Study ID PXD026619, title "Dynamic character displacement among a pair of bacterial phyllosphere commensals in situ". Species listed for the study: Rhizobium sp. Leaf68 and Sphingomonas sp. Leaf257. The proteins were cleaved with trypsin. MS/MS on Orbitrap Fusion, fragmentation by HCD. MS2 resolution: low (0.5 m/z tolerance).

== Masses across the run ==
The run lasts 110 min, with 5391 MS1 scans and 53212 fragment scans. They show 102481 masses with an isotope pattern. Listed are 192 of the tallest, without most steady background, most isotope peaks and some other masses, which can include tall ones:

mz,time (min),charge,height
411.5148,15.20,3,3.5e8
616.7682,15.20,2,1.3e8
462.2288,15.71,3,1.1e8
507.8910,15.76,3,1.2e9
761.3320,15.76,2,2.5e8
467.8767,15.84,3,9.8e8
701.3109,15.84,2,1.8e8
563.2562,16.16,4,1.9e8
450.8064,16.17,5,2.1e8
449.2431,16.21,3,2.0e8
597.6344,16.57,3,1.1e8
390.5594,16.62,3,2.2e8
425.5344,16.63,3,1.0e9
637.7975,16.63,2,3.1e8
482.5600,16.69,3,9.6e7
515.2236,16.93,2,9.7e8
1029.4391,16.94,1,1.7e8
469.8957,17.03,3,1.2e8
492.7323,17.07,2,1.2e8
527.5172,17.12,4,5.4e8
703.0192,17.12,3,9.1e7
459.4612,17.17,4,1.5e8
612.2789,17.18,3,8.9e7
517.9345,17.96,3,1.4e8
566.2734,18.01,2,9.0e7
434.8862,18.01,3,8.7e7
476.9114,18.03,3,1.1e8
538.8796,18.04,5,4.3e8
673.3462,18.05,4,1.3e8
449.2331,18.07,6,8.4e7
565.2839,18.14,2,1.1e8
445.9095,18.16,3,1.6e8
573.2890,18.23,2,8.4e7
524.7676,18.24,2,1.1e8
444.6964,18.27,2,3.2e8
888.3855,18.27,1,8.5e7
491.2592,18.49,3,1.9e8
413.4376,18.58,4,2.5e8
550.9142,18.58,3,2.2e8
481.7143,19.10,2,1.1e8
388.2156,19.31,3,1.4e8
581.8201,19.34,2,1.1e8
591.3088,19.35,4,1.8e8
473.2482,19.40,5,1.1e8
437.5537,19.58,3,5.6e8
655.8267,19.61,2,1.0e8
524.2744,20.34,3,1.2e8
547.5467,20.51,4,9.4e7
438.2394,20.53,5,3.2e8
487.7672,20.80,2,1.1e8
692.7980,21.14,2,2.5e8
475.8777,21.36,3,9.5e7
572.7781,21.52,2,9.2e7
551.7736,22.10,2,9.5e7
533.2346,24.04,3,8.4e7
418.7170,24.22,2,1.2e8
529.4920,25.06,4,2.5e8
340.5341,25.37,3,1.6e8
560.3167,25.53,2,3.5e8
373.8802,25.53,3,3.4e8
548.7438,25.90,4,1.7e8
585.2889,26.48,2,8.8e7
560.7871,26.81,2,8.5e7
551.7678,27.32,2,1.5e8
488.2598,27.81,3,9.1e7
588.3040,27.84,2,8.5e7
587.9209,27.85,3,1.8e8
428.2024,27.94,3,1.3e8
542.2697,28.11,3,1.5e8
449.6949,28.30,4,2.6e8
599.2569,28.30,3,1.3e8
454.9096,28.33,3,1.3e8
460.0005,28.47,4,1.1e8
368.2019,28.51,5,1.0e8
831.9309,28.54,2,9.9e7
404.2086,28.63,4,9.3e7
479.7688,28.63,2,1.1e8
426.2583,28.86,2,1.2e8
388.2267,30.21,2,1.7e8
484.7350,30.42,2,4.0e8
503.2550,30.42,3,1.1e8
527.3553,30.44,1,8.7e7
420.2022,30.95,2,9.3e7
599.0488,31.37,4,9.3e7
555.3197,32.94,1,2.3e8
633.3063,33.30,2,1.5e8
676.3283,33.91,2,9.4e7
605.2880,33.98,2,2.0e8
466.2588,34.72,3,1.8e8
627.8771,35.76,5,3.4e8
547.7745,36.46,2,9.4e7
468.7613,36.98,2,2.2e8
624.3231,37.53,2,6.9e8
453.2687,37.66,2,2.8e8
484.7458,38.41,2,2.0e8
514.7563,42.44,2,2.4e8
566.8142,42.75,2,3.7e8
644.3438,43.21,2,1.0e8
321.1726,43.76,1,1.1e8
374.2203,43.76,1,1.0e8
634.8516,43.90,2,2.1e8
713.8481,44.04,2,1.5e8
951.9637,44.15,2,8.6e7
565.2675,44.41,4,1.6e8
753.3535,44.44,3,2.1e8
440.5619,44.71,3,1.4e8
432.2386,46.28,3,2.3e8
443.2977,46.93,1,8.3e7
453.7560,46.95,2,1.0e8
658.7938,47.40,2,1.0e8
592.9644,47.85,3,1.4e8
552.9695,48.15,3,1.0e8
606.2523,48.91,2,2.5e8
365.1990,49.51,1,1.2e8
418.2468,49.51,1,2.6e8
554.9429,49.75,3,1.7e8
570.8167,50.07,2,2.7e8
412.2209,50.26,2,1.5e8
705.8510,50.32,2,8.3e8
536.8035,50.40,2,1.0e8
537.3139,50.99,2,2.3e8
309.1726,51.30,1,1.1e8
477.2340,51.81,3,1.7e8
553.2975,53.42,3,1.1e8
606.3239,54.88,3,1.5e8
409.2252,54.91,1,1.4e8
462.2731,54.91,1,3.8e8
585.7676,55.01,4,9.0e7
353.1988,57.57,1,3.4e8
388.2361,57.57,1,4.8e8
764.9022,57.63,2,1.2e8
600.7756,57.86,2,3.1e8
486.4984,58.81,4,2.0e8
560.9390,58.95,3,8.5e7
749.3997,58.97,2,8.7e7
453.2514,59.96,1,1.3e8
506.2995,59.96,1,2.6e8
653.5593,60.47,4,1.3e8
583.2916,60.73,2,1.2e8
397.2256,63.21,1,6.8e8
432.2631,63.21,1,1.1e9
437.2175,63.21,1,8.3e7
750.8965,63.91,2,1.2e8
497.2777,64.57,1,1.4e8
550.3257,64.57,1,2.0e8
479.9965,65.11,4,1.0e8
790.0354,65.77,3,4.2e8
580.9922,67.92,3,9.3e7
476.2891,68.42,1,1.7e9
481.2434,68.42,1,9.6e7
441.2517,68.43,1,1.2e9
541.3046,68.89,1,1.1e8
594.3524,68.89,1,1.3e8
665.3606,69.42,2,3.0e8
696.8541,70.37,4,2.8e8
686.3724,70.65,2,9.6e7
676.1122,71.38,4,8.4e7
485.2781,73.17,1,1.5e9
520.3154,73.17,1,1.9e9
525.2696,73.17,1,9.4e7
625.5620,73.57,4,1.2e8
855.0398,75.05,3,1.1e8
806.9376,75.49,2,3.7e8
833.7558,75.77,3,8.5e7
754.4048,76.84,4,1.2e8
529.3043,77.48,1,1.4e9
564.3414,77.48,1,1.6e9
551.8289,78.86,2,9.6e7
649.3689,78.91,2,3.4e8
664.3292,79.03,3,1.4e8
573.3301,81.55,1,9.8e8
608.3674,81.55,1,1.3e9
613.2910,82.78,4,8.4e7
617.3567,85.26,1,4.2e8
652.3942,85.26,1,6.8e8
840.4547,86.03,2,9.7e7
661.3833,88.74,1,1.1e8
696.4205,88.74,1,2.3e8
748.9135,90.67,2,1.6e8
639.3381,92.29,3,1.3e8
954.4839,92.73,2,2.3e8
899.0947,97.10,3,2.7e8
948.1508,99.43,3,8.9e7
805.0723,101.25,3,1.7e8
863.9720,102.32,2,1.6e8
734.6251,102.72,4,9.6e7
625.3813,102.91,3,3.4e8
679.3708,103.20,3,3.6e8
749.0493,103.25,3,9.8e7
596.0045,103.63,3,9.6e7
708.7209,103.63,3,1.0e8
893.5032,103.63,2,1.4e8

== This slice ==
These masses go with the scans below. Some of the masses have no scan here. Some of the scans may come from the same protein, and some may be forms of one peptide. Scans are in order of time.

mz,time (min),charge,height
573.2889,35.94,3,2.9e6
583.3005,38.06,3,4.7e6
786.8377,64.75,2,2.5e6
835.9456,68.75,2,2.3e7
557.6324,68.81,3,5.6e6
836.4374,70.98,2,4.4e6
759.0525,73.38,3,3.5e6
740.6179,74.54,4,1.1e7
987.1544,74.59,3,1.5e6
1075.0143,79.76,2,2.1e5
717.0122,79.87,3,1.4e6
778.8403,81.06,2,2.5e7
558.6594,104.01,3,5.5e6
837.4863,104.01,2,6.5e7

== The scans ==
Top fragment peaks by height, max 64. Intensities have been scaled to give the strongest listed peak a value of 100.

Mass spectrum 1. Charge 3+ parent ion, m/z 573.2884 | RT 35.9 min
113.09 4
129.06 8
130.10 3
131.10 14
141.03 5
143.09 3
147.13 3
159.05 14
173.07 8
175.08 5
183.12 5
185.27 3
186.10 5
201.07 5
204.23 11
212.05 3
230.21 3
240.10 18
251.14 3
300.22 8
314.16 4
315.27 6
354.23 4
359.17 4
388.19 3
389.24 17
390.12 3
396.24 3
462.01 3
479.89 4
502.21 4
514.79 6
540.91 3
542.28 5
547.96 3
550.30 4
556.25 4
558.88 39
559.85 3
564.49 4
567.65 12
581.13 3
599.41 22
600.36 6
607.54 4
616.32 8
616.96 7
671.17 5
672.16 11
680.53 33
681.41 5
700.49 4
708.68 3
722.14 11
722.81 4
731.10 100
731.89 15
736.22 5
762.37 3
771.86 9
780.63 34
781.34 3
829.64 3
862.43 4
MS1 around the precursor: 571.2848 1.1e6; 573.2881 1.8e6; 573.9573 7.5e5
Hits:
* GTVTQDMRETPIGQGK, 99%
From: Aconitate hydratase (acnA, A0ABU5LTU5, Sphingomonas sanguinis)
Fragment ions: y1-H2O at 129.06, a2 at 131.10, y1 at 147.13, b2 at 159.05, y2 at 204.23, a3 at 230.21, b3-H2O at 240.10, y6++ at 300.22, b4 at 359.17, y4 at 389.24, y4 isotope at 390.12, y5 at 502.21, y10++ at 558.88, precursor-H2O+++ at 567.65, y6 at 599.41, y6 isotope at 600.36, y11++ at 616.32, y12++ at 680.53, y7 at 700.49, y13-H2O++ at 722.14, y13++ at 731.10, y14-H2O++ or y14-NH3++ at 771.86, y14++ at 780.63

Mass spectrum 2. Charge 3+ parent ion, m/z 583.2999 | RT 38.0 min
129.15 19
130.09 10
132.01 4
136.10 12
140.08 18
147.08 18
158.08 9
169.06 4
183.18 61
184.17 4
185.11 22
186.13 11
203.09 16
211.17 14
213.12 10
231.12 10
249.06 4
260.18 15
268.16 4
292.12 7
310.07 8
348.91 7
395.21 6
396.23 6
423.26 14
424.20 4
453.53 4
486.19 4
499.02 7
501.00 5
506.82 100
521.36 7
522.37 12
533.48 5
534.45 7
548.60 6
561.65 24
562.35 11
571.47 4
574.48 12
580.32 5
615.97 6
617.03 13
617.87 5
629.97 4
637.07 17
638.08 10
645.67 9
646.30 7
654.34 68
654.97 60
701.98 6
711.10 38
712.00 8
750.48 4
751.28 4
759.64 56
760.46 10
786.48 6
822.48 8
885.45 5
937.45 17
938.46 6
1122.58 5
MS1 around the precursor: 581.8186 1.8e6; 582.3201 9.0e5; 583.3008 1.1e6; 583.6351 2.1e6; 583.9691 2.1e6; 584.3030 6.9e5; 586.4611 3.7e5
Hits:
* ETPIGQGKDGQDVYLK, 99%
From: Aconitate hydratase (acnA, A0ABU5LTU5, Sphingomonas sanguinis)
Fragment ions: y1-H2O at 129.15, Imm-Y at 136.10, y1 at 147.08, a2 at 203.09, b2-H2O at 213.12, b2 at 231.12, y2 at 260.18, b3-H2O at 310.07, y3 at 423.26, y3 isotope at 424.20, y14+++ at 506.82, y4 at 522.37, y9++ at 533.48, y10++ at 561.65, y11-H2O++ at 617.03, y12++ at 654.34, y13-H2O++ at 701.98, y13++ at 711.10, y14-H2O++ at 750.48, y14++ at 759.64, y7 at 822.48, y8 at 937.45, y8 isotope at 938.46, y10 at 1122.58

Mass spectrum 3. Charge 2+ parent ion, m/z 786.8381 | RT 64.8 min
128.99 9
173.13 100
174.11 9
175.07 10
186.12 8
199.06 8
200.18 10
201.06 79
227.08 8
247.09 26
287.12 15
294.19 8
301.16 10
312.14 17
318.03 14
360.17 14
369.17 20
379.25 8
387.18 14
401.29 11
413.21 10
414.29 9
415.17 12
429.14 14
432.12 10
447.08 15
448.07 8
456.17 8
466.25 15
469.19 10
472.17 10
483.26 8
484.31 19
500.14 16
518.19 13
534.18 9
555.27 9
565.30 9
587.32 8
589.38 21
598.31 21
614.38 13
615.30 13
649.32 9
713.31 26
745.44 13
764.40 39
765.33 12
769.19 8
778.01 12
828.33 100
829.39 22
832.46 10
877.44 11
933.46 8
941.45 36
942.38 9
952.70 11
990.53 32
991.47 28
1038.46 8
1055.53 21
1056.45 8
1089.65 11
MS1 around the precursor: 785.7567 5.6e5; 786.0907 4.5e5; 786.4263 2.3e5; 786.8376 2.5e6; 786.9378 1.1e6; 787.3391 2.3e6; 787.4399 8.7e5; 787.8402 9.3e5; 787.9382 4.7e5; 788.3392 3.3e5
Hits:
* SLMDANIDDEM(ox)FR, 99%
From: Aconitate hydratase (acnA, A0ABU5LTU5, Sphingomonas sanguinis)
Fragment ions: a2 at 173.13, y1 at 175.07, b2 at 201.06, b4-H2O at 429.14, b4 at 447.08, y3 at 469.19, b5-H2O at 500.14, b5 at 518.19, y4 at 598.31, y5 at 713.31, b7 at 745.44, precursor-H2O++ at 778.01, y6 at 828.33, y6 isotope at 829.39, a8 at 832.46, y7 at 941.45, y7 isotope at 942.38, y8-NH3 at 1038.46, y8 at 1055.53, y8 isotope at 1056.45

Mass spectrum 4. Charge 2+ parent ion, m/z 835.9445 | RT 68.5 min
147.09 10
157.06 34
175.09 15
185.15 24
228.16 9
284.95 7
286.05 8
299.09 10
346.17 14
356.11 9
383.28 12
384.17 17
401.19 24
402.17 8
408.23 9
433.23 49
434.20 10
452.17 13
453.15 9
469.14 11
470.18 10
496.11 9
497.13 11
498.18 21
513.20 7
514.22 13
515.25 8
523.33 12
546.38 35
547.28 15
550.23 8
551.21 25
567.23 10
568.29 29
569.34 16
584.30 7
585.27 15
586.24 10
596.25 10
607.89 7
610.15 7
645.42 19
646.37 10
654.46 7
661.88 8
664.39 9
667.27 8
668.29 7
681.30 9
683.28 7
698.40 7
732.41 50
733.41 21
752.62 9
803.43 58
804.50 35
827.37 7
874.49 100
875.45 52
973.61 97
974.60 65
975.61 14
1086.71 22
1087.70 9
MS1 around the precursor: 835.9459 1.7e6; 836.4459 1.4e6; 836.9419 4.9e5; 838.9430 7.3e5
Hits:
* AINGNDIVAASVLSGNR, 99%
From: Aconitate hydratase (acnA, A0ABU5LTU5, Sphingomonas sanguinis)
Fragment ions: a2 at 157.06, y1 at 175.09, b2 at 185.15, b3 at 299.09, y3 at 346.17, b4 at 356.11, y4 at 433.23, y4 isotope at 434.20, b5-H2O at 452.17, y5 at 546.38, y5 isotope at 547.28, b6-H2O at 567.23, b6-NH3 at 568.29, b6 at 585.27, y6 at 645.42, y6 isotope at 646.37, b7-NH3 at 681.30, b7 at 698.40, y7 at 732.41, y7 isotope at 733.41, y8 at 803.43, y8 isotope at 804.50, y9 at 874.49, y9 isotope at 875.45, y10 at 973.61, y10 isotope at 974.60, y11 at 1086.71, y11 isotope at 1087.70

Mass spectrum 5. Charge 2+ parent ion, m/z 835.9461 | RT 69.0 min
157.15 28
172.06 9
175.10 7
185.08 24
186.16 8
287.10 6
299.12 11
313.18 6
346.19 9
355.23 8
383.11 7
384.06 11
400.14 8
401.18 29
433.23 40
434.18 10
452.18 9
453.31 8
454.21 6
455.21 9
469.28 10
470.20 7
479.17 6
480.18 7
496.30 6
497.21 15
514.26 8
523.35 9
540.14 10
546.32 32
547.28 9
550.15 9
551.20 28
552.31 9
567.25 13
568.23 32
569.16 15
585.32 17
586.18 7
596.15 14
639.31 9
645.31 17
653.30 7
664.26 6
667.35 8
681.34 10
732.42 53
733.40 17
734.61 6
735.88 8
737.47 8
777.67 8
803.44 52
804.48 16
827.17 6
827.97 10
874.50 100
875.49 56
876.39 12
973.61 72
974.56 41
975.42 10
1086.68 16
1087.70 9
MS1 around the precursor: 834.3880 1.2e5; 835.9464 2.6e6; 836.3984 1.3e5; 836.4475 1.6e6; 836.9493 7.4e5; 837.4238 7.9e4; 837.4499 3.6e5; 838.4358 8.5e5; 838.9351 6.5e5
The same precursor as scan 4 and at about the same time. The peaks in common include that scan's y4, y5, y6, y7, y8, y9, y10 and y11.
Hits:
* AINGNDIVAASVLSGNR, 99%
From: Aconitate hydratase (acnA, A0ABU5LTU5, Sphingomonas sanguinis)
Fragment ions: a2 or y1-H2O at 157.15, y1 at 175.10, b2 at 185.08, b3 at 299.12, y3 at 346.19, y4 at 433.23, y4 isotope at 434.18, b5-H2O at 452.18, y5 at 546.32, y5 isotope at 547.28, b6-H2O at 567.25, b6-NH3 at 568.23, b6-NH3 isotope at 569.16, b6 at 585.32, b6 isotope at 586.18, y6 at 645.31, b7-NH3 at 681.34, y7 at 732.42, y7 isotope at 733.40, y8 at 803.44, y8 isotope at 804.48, precursor-H2O++ at 827.17, y9 at 874.50, y9 isotope at 875.49, y10 at 973.61, y10 isotope at 974.56, y11 at 1086.68, y11 isotope at 1087.70

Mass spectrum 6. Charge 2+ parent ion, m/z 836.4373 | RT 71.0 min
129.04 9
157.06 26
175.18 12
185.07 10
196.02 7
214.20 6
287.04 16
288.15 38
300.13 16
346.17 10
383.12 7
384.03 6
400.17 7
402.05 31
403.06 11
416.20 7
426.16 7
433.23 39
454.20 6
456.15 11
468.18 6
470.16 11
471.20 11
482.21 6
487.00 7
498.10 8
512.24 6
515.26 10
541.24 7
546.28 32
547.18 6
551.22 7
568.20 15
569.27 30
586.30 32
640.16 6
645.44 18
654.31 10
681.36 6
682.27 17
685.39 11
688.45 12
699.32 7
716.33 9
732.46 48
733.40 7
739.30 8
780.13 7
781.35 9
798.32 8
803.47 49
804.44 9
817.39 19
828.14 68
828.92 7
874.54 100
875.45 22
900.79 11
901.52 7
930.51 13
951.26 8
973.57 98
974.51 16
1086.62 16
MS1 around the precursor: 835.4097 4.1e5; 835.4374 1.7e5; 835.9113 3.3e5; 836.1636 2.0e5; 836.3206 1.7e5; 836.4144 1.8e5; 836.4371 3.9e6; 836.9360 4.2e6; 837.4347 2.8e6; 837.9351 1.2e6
Relative to scan 5, the neutral mass is about 0.98 Da heavier. The peaks in common include that scan's y4, y5, y6, y7, y8, y9, y10 and y11.
Hits:
* AIN(deam)GNDIVAASVLSGNR, 98%
From: Aconitate hydratase (acnA, A0ABU5LTU5, Sphingomonas sanguinis)
Fragment ions: y1-H2O or a2 at 157.06, y1 at 175.18, b2 at 185.07, b3 at 300.13, y3 at 346.17, y4-NH3 at 416.20, y4 at 433.23, b5-NH3 at 454.20, y5 at 546.28, y5 isotope at 547.18, b6-H2O at 568.20, b6-NH3 at 569.27, b6 at 586.30, y6 at 645.44, b7-H2O at 681.36, b7-NH3 at 682.27, b7 at 699.32, y7 at 732.46, y7 isotope at 733.40, b8-NH3 at 781.35, b8 at 798.32, y8 at 803.47, y8 isotope at 804.44, y9 at 874.54, y9 isotope at 875.45, y10 at 973.57, y10 isotope at 974.51, y11 at 1086.62

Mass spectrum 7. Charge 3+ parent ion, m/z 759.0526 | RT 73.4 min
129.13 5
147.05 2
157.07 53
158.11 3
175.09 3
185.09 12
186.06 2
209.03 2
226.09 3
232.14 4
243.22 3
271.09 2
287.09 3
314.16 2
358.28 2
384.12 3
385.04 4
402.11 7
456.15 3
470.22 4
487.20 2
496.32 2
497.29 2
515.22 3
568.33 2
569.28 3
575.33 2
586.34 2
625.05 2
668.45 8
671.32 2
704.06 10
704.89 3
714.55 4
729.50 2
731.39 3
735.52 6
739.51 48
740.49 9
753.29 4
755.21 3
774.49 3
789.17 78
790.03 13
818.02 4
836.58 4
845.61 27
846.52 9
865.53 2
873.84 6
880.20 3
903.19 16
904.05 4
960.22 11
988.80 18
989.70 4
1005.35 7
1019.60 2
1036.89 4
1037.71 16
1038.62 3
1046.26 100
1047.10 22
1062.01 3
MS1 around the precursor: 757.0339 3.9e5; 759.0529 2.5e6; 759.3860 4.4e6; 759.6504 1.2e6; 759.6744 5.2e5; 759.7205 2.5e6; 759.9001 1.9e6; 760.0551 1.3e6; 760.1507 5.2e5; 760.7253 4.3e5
Compared with scan 6, this peptide measures about 603.28 Da heavier. Shared peaks include scan 6's b2, b6 and y1.
Hits:
* AIN(deam)GNDIVAASVLSGNRNFEGR, 80%
* AINGN(deam)DIVAASVLSGNRNFEGR, 15%
From: Aconitate hydratase (acnA, A0ABU5LTU5, Sphingomonas sanguinis)
Fragment ions (first sequence): a2 or y1-H2O at 157.07, y1 at 175.09, b2 at 185.09, y2 at 232.14, b6-H2O at 568.33, b6-NH3 at 569.28, b6 at 586.34, y11++ at 625.05, y12++ at 668.45, y13++ at 704.06, y14++ at 739.51, y15++ at 789.17, y16++ at 845.61, y17++ at 903.19, y18++ at 960.22, y19++ at 988.80, y20++ at 1046.26

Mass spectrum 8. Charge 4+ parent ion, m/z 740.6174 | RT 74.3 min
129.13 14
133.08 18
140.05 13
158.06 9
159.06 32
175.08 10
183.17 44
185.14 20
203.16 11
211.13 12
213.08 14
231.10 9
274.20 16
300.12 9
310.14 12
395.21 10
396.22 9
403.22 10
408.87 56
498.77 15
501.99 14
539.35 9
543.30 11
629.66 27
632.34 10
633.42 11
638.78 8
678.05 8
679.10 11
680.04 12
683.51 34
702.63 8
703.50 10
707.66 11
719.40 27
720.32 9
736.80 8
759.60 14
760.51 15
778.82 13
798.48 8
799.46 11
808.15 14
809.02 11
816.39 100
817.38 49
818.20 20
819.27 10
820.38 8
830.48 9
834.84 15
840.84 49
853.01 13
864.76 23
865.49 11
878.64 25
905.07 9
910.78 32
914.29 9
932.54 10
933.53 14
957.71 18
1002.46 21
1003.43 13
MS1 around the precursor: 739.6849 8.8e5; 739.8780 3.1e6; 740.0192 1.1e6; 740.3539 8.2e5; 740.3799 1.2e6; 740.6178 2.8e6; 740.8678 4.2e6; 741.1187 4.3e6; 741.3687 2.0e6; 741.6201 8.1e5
Hits:
* ETPIGQGKDGQDVYLKDIWPSNDEVR, 99%
From: Aconitate hydratase (acnA, A0ABU5LTU5, Sphingomonas sanguinis)
Fragment ions: y1-NH3 at 158.06, Imm-W at 159.06, y1 at 175.08, a2 at 203.16, b2-H2O at 213.08, b2 at 231.10, y2 at 274.20, a3 at 300.12, b3-H2O at 310.14, y3 at 403.22, y7++ at 408.87, y8++ at 501.99, y5 at 632.34, y11++ at 680.04, b7 at 683.51, y6 at 719.40, y6 isotope at 720.32, y7 at 816.39, y7 isotope at 817.38, y22+++ at 840.84, b16++ at 865.49, y24+++ at 910.78, y8 at 1002.46, y8 isotope at 1003.43

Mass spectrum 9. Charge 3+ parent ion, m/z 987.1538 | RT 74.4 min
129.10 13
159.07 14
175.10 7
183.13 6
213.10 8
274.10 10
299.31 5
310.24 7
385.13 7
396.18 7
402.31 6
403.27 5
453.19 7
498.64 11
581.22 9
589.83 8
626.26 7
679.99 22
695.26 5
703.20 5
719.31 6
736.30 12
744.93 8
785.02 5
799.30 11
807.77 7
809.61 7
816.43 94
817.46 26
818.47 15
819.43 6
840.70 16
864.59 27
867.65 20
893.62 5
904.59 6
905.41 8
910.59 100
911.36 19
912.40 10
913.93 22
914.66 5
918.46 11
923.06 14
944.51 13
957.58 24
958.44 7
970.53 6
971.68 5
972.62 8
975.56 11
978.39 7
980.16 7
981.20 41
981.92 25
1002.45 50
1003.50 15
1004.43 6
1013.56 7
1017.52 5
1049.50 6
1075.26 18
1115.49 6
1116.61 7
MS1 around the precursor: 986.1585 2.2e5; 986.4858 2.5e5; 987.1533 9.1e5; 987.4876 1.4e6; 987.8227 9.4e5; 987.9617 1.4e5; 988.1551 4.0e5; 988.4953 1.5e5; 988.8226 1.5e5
The same neutral mass as scan 8, in a different charge state and at about the same time. The peaks in common include that scan's y1, y2, y6, y7, y8, y11++, y22+++ and y24+++.
Hits:
* ETPIGQGKDGQDVYLKDIWPSNDEVR, 99%
From: Aconitate hydratase (acnA, A0ABU5LTU5, Sphingomonas sanguinis)
Fragment ions: Imm-W at 159.07, y1 at 175.10, b2-H2O at 213.10, y2 at 274.10, b3-H2O at 310.24, b6 at 626.26, y11++ at 679.99, y6 at 719.31, b14++ at 744.93, y7-NH3 at 799.30, y7 at 816.43, y7 isotope at 817.46, y22+++ at 840.70, y14++ at 867.65, y24+++ at 910.59, b17-H2O++ at 913.93, b17++ at 923.06, y25+++ at 944.51, b18-H2O++ at 970.53, precursor-H2O+++ at 981.20, y8 at 1002.45, y8 isotope at 1003.50, y17++ at 1017.52, y18++ at 1075.26, y9 at 1115.49

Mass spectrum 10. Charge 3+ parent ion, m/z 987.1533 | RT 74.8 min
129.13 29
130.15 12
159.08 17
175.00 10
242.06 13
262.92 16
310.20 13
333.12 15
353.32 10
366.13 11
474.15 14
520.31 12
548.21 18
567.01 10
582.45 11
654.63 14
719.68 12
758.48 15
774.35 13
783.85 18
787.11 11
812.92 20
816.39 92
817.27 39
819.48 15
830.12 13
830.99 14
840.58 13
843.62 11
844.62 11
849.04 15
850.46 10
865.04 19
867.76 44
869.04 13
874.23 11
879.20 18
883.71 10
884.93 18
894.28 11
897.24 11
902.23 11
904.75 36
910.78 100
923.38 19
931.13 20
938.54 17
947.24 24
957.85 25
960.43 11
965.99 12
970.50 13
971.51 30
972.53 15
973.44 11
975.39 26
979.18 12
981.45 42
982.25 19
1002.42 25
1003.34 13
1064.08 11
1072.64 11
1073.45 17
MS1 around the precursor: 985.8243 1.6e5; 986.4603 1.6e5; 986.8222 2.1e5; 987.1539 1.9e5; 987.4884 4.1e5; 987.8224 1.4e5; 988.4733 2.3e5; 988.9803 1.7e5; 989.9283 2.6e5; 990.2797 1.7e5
Same precursor as scan 9 and at about the same time. Shared peaks include that scan's y1, y7, y8, y14++ and y24+++.
Hits:
* ETPIGQGKDGQDVYLKDIWPSNDEVR, 90%
From: Aconitate hydratase (acnA, A0ABU5LTU5, Sphingomonas sanguinis)
Fragment ions: Imm-W at 159.08, y1 at 175.00, b3-H2O at 310.20, y7 at 816.39, y7 isotope at 817.27, y14++ at 867.76, y24+++ at 910.78, precursor-H2O+++ at 981.45, y8 at 1002.42, y8 isotope at 1003.34, b19++ at 1072.64

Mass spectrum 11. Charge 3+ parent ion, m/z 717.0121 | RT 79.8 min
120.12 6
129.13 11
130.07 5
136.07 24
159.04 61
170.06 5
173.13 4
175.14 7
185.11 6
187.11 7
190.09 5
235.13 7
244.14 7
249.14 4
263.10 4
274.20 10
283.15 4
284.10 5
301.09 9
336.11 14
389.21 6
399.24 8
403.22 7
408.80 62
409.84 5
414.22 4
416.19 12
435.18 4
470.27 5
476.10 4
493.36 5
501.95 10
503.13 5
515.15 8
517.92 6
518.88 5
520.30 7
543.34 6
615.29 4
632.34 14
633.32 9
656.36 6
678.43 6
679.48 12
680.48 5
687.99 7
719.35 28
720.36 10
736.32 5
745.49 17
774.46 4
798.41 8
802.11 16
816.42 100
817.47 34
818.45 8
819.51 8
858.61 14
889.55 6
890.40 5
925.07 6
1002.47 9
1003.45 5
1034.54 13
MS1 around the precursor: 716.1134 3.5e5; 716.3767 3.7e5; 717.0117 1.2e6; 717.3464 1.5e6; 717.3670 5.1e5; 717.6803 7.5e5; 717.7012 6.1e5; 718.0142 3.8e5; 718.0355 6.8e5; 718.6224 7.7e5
Relative to scan 10, this peptide measures about 810.42 Da lighter. Recurring here: scan 10's y1, y7 and y8.
Hits:
* DGQDVYLKDIWPSNDEVR, 99%
From: Aconitate hydratase (acnA, A0ABU5LTU5, Sphingomonas sanguinis)
Fragment ions: Imm-Y at 136.07, Imm-W at 159.04, b2 at 173.13, y1 at 175.14, y2 at 274.20, b3-H2O at 283.15, b3-NH3 at 284.10, b3 at 301.09, y3 at 403.22, y7++ at 408.80, b4 at 416.19, y8++ at 501.95, b5 at 515.15, b9++ at 517.92, y5-NH3 at 615.29, y5 at 632.34, b6 at 678.43, y6 at 719.35, y6 isotope at 720.36, y12++ at 736.32, y7-H2O at 798.41, y7 at 816.42, y7 isotope at 817.47, y14-H2O++ at 858.61, y15++ at 925.07, y8 at 1002.47, y8 isotope at 1003.45, b9 at 1034.54

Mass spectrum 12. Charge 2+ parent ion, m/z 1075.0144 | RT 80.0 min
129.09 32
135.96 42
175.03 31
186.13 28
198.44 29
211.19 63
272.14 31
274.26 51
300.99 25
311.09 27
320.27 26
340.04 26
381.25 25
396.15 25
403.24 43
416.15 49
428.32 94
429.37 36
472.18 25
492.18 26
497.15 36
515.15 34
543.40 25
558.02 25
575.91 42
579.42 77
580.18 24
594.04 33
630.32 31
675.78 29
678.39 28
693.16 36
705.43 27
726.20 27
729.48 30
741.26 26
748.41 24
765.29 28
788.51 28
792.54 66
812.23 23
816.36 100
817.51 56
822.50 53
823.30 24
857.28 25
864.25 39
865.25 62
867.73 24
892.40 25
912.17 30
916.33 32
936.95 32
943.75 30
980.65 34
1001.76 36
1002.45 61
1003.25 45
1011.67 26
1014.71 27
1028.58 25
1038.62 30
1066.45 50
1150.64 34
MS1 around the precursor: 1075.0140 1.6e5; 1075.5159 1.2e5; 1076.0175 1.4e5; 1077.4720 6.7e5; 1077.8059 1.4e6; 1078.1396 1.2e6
Same neutral mass as scan 11, at another charge and at about the same time. Shared peaks include that scan's b4, b5, b6, y1, y2, y3, y7 and y8.
Hits:
* DGQDVYLKDIWPSNDEVR, 99%
From: Aconitate hydratase (acnA, A0ABU5LTU5, Sphingomonas sanguinis)
Fragment ions: Imm-Y at 135.96, y1 at 175.03, y2 at 274.26, b3 at 300.99, y3 at 403.24, b4 at 416.15, b5-H2O at 497.15, b5 at 515.15, b6 at 678.39, y7 at 816.36, y7 isotope at 817.51, y14++ at 867.73, y8 at 1002.45, y8 isotope at 1003.25

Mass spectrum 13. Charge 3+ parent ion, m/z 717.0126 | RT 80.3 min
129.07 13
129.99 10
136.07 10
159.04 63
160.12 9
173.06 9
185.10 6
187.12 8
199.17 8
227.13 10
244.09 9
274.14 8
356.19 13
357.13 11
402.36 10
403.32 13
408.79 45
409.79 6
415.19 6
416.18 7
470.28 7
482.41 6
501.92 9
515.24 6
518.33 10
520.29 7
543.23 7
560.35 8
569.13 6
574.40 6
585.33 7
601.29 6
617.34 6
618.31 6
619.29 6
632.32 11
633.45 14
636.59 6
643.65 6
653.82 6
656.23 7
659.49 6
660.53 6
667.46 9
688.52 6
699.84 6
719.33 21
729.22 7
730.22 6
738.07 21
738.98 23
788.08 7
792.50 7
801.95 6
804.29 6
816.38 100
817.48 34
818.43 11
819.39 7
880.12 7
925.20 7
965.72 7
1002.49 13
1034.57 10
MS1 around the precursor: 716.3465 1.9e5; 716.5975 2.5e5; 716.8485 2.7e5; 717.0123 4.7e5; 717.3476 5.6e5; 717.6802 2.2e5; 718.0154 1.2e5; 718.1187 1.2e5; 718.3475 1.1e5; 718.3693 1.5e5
The same precursor as scan 11. Recurring here: scan 11's y3, y5, y6, y7, y7++, y8, y8++ and y15++.
Hits:
* DGQDVYLKDIWPSNDEVR, 99%
From: Aconitate hydratase (acnA, A0ABU5LTU5, Sphingomonas sanguinis)
Fragment ions: Imm-Y at 136.07, Imm-W at 159.04, b2 at 173.06, y2 at 274.14, y3 at 403.32, y7++ at 408.79, b4 at 416.18, y8++ at 501.92, b5 at 515.24, y4 at 518.33, b10++ at 574.40, y5 at 632.32, b11++ at 667.46, y6 at 719.33, y7 at 816.38, y7 isotope at 817.48, y15++ at 925.20, y8 at 1002.49, b9 at 1034.57

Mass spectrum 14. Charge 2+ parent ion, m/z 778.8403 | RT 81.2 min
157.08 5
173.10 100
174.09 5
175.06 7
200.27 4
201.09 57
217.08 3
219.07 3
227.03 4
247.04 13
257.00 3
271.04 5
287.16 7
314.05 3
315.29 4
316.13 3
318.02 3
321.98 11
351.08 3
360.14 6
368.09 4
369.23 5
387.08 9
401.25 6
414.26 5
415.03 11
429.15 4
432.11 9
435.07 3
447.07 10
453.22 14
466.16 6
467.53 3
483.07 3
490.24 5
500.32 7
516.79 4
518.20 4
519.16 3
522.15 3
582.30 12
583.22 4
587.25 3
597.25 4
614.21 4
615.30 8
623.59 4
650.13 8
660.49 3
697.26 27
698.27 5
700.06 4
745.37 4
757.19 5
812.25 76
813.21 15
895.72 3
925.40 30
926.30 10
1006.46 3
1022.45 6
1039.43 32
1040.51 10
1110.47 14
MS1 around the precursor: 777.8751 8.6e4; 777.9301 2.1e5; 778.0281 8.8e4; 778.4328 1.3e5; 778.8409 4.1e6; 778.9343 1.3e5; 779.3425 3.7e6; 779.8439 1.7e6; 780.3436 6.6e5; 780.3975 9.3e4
Against scan 3, this peptide measures about 16.00 Da lighter. The peaks in common include scan 3's b2, b4, b5, b7 and y1. Moved by the same mass: scan 3's y3 to 453.22, y4 to 582.30, y5 to 697.26, y6 to 812.25, y7 to 925.40.
Hits:
* SLMDANIDDEMFR, 99%
From: Aconitate hydratase (acnA, A0ABU5LTU5, Sphingomonas sanguinis)
Fragment ions: y1-H2O at 157.08, a2 at 173.10, y1 at 175.06, b2 at 201.09, b3-H2O at 314.05, y2 at 321.98, b4-H2O at 429.15, b4 at 447.07, y3 at 453.22, a5 at 490.24, b5-H2O at 500.32, b5 at 518.20, y4 at 582.30, y4 isotope at 583.22, b6-H2O at 614.21, b6-NH3 at 615.30, y5 at 697.26, y5 isotope at 698.27, b7 at 745.37, y6 at 812.25, y6 isotope at 813.21, y7 at 925.40, y7 isotope at 926.30, y8-NH3 at 1022.45, y8 at 1039.43, y8 isotope at 1040.51, y9 at 1110.47

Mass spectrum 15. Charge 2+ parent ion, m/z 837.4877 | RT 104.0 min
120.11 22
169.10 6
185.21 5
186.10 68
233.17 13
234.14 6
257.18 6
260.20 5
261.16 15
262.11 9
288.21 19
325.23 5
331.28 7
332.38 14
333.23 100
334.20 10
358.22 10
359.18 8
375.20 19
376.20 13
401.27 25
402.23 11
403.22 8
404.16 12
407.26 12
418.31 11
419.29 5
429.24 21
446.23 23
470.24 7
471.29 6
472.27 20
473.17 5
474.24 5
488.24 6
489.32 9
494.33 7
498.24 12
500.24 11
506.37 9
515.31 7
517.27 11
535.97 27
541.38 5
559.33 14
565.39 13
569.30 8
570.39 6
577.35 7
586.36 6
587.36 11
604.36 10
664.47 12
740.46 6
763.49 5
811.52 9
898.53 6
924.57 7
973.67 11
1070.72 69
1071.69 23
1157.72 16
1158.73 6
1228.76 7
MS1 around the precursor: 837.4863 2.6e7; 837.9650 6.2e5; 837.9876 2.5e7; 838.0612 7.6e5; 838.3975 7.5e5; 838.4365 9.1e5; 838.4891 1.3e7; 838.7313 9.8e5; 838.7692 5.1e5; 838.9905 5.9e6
Hits:
* ANFLASPPLVVAYALK, 99%
From: Aconitate hydratase (acnA, A0ABU5LTU5, Sphingomonas sanguinis)
Fragment ions: Imm-F at 120.11, b2-NH3 at 169.10, b2 at 186.10, y2 at 260.20, y3 at 331.28, b3 at 333.23, a4 at 418.31, b4-NH3 at 429.24, b4 at 446.23, a5 at 489.32, y4 at 494.33, b5-NH3 at 500.24, b5 at 517.27, y10++ at 535.97, y5 at 565.39, b6-H2O at 586.36, b6-NH3 at 587.36, b6 at 604.36, y6 at 664.47, y7 at 763.49, y9 at 973.67, y10 at 1070.72, y10 isotope at 1071.69, y11 at 1157.72, y11 isotope at 1158.73, y12 at 1228.76

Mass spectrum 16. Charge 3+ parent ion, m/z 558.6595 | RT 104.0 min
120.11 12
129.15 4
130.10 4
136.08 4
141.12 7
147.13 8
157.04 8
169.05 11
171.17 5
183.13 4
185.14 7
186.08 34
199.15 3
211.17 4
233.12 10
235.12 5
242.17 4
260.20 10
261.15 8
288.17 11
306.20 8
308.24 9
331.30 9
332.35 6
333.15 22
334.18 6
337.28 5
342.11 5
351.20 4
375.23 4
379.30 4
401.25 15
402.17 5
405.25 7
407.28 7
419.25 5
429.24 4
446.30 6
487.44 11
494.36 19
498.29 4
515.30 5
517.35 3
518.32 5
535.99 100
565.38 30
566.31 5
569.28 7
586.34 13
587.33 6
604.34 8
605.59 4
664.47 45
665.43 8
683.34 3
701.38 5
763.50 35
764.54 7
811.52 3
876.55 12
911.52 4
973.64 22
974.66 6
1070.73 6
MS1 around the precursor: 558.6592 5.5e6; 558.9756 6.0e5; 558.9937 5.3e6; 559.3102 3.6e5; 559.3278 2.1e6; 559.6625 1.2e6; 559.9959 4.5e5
Same neutral mass as scan 15, in a different charge state and at about the same time. Shared peaks include that scan's y3, y4, y5, y6, y7, y9, y10 and y10++.
Hits:
* ANFLASPPLVVAYALK, 99%
From: Aconitate hydratase (acnA, A0ABU5LTU5, Sphingomonas sanguinis)
Fragment ions: Imm-F at 120.11, y1-H2O at 129.15, Imm-Y at 136.08, y1 at 147.13, b2-NH3 at 169.05, b2 at 186.08, y2-H2O at 242.17, y2 at 260.20, y3 at 331.30, b3 at 333.15, b4-NH3 at 429.24, b4 at 446.30, y9++ at 487.44, y4 at 494.36, b5 at 517.35, y10++ at 535.99, y5 at 565.38, y5 isotope at 566.31, b6-H2O at 586.34, b6 at 604.34, y6 at 664.47, y6 isotope at 665.43, b7-H2O at 683.34, b7 at 701.38, y7 at 763.50, y8 at 876.55, b9 at 911.52, y9 at 973.64, y9 isotope at 974.66, y10 at 1070.73

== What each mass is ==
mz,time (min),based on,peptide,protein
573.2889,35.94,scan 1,GTVTQDMRETPIGQGK,acnA
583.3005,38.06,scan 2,ETPIGQGKDGQDVYLK,acnA
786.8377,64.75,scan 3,SLMDANIDDEM(ox)FR,acnA
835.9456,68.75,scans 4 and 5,AINGNDIVAASVLSGNR,acnA
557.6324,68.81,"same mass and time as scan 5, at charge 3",AINGNDIVAASVLSGNR,acnA
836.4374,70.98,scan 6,AIN(deam)GNDIVAASVLSGNR,acnA
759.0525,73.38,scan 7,AIN(deam)GNDIVAASVLSGNRNFEGR (site uncertain),acnA
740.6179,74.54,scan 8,ETPIGQGKDGQDVYLKDIWPSNDEVR,acnA
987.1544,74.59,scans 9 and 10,ETPIGQGKDGQDVYLKDIWPSNDEVR,acnA
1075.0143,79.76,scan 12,DGQDVYLKDIWPSNDEVR,acnA
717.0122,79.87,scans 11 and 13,DGQDVYLKDIWPSNDEVR,acnA
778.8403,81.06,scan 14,SLMDANIDDEMFR,acnA
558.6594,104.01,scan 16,ANFLASPPLVVAYALK,acnA
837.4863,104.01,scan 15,ANFLASPPLVVAYALK,acnA

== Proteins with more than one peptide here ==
- Scans 1, 2, 3, 4, 5, 6, 7, 8, 9, 10, 11, 12, 13, 14, 15 and 16: 8 peptides of Aconitate hydratase (acnA, A0ABU5LTU5, Sphingomonas sanguinis). These scans cover residues 523-544 and 551-613 of its 895 residues.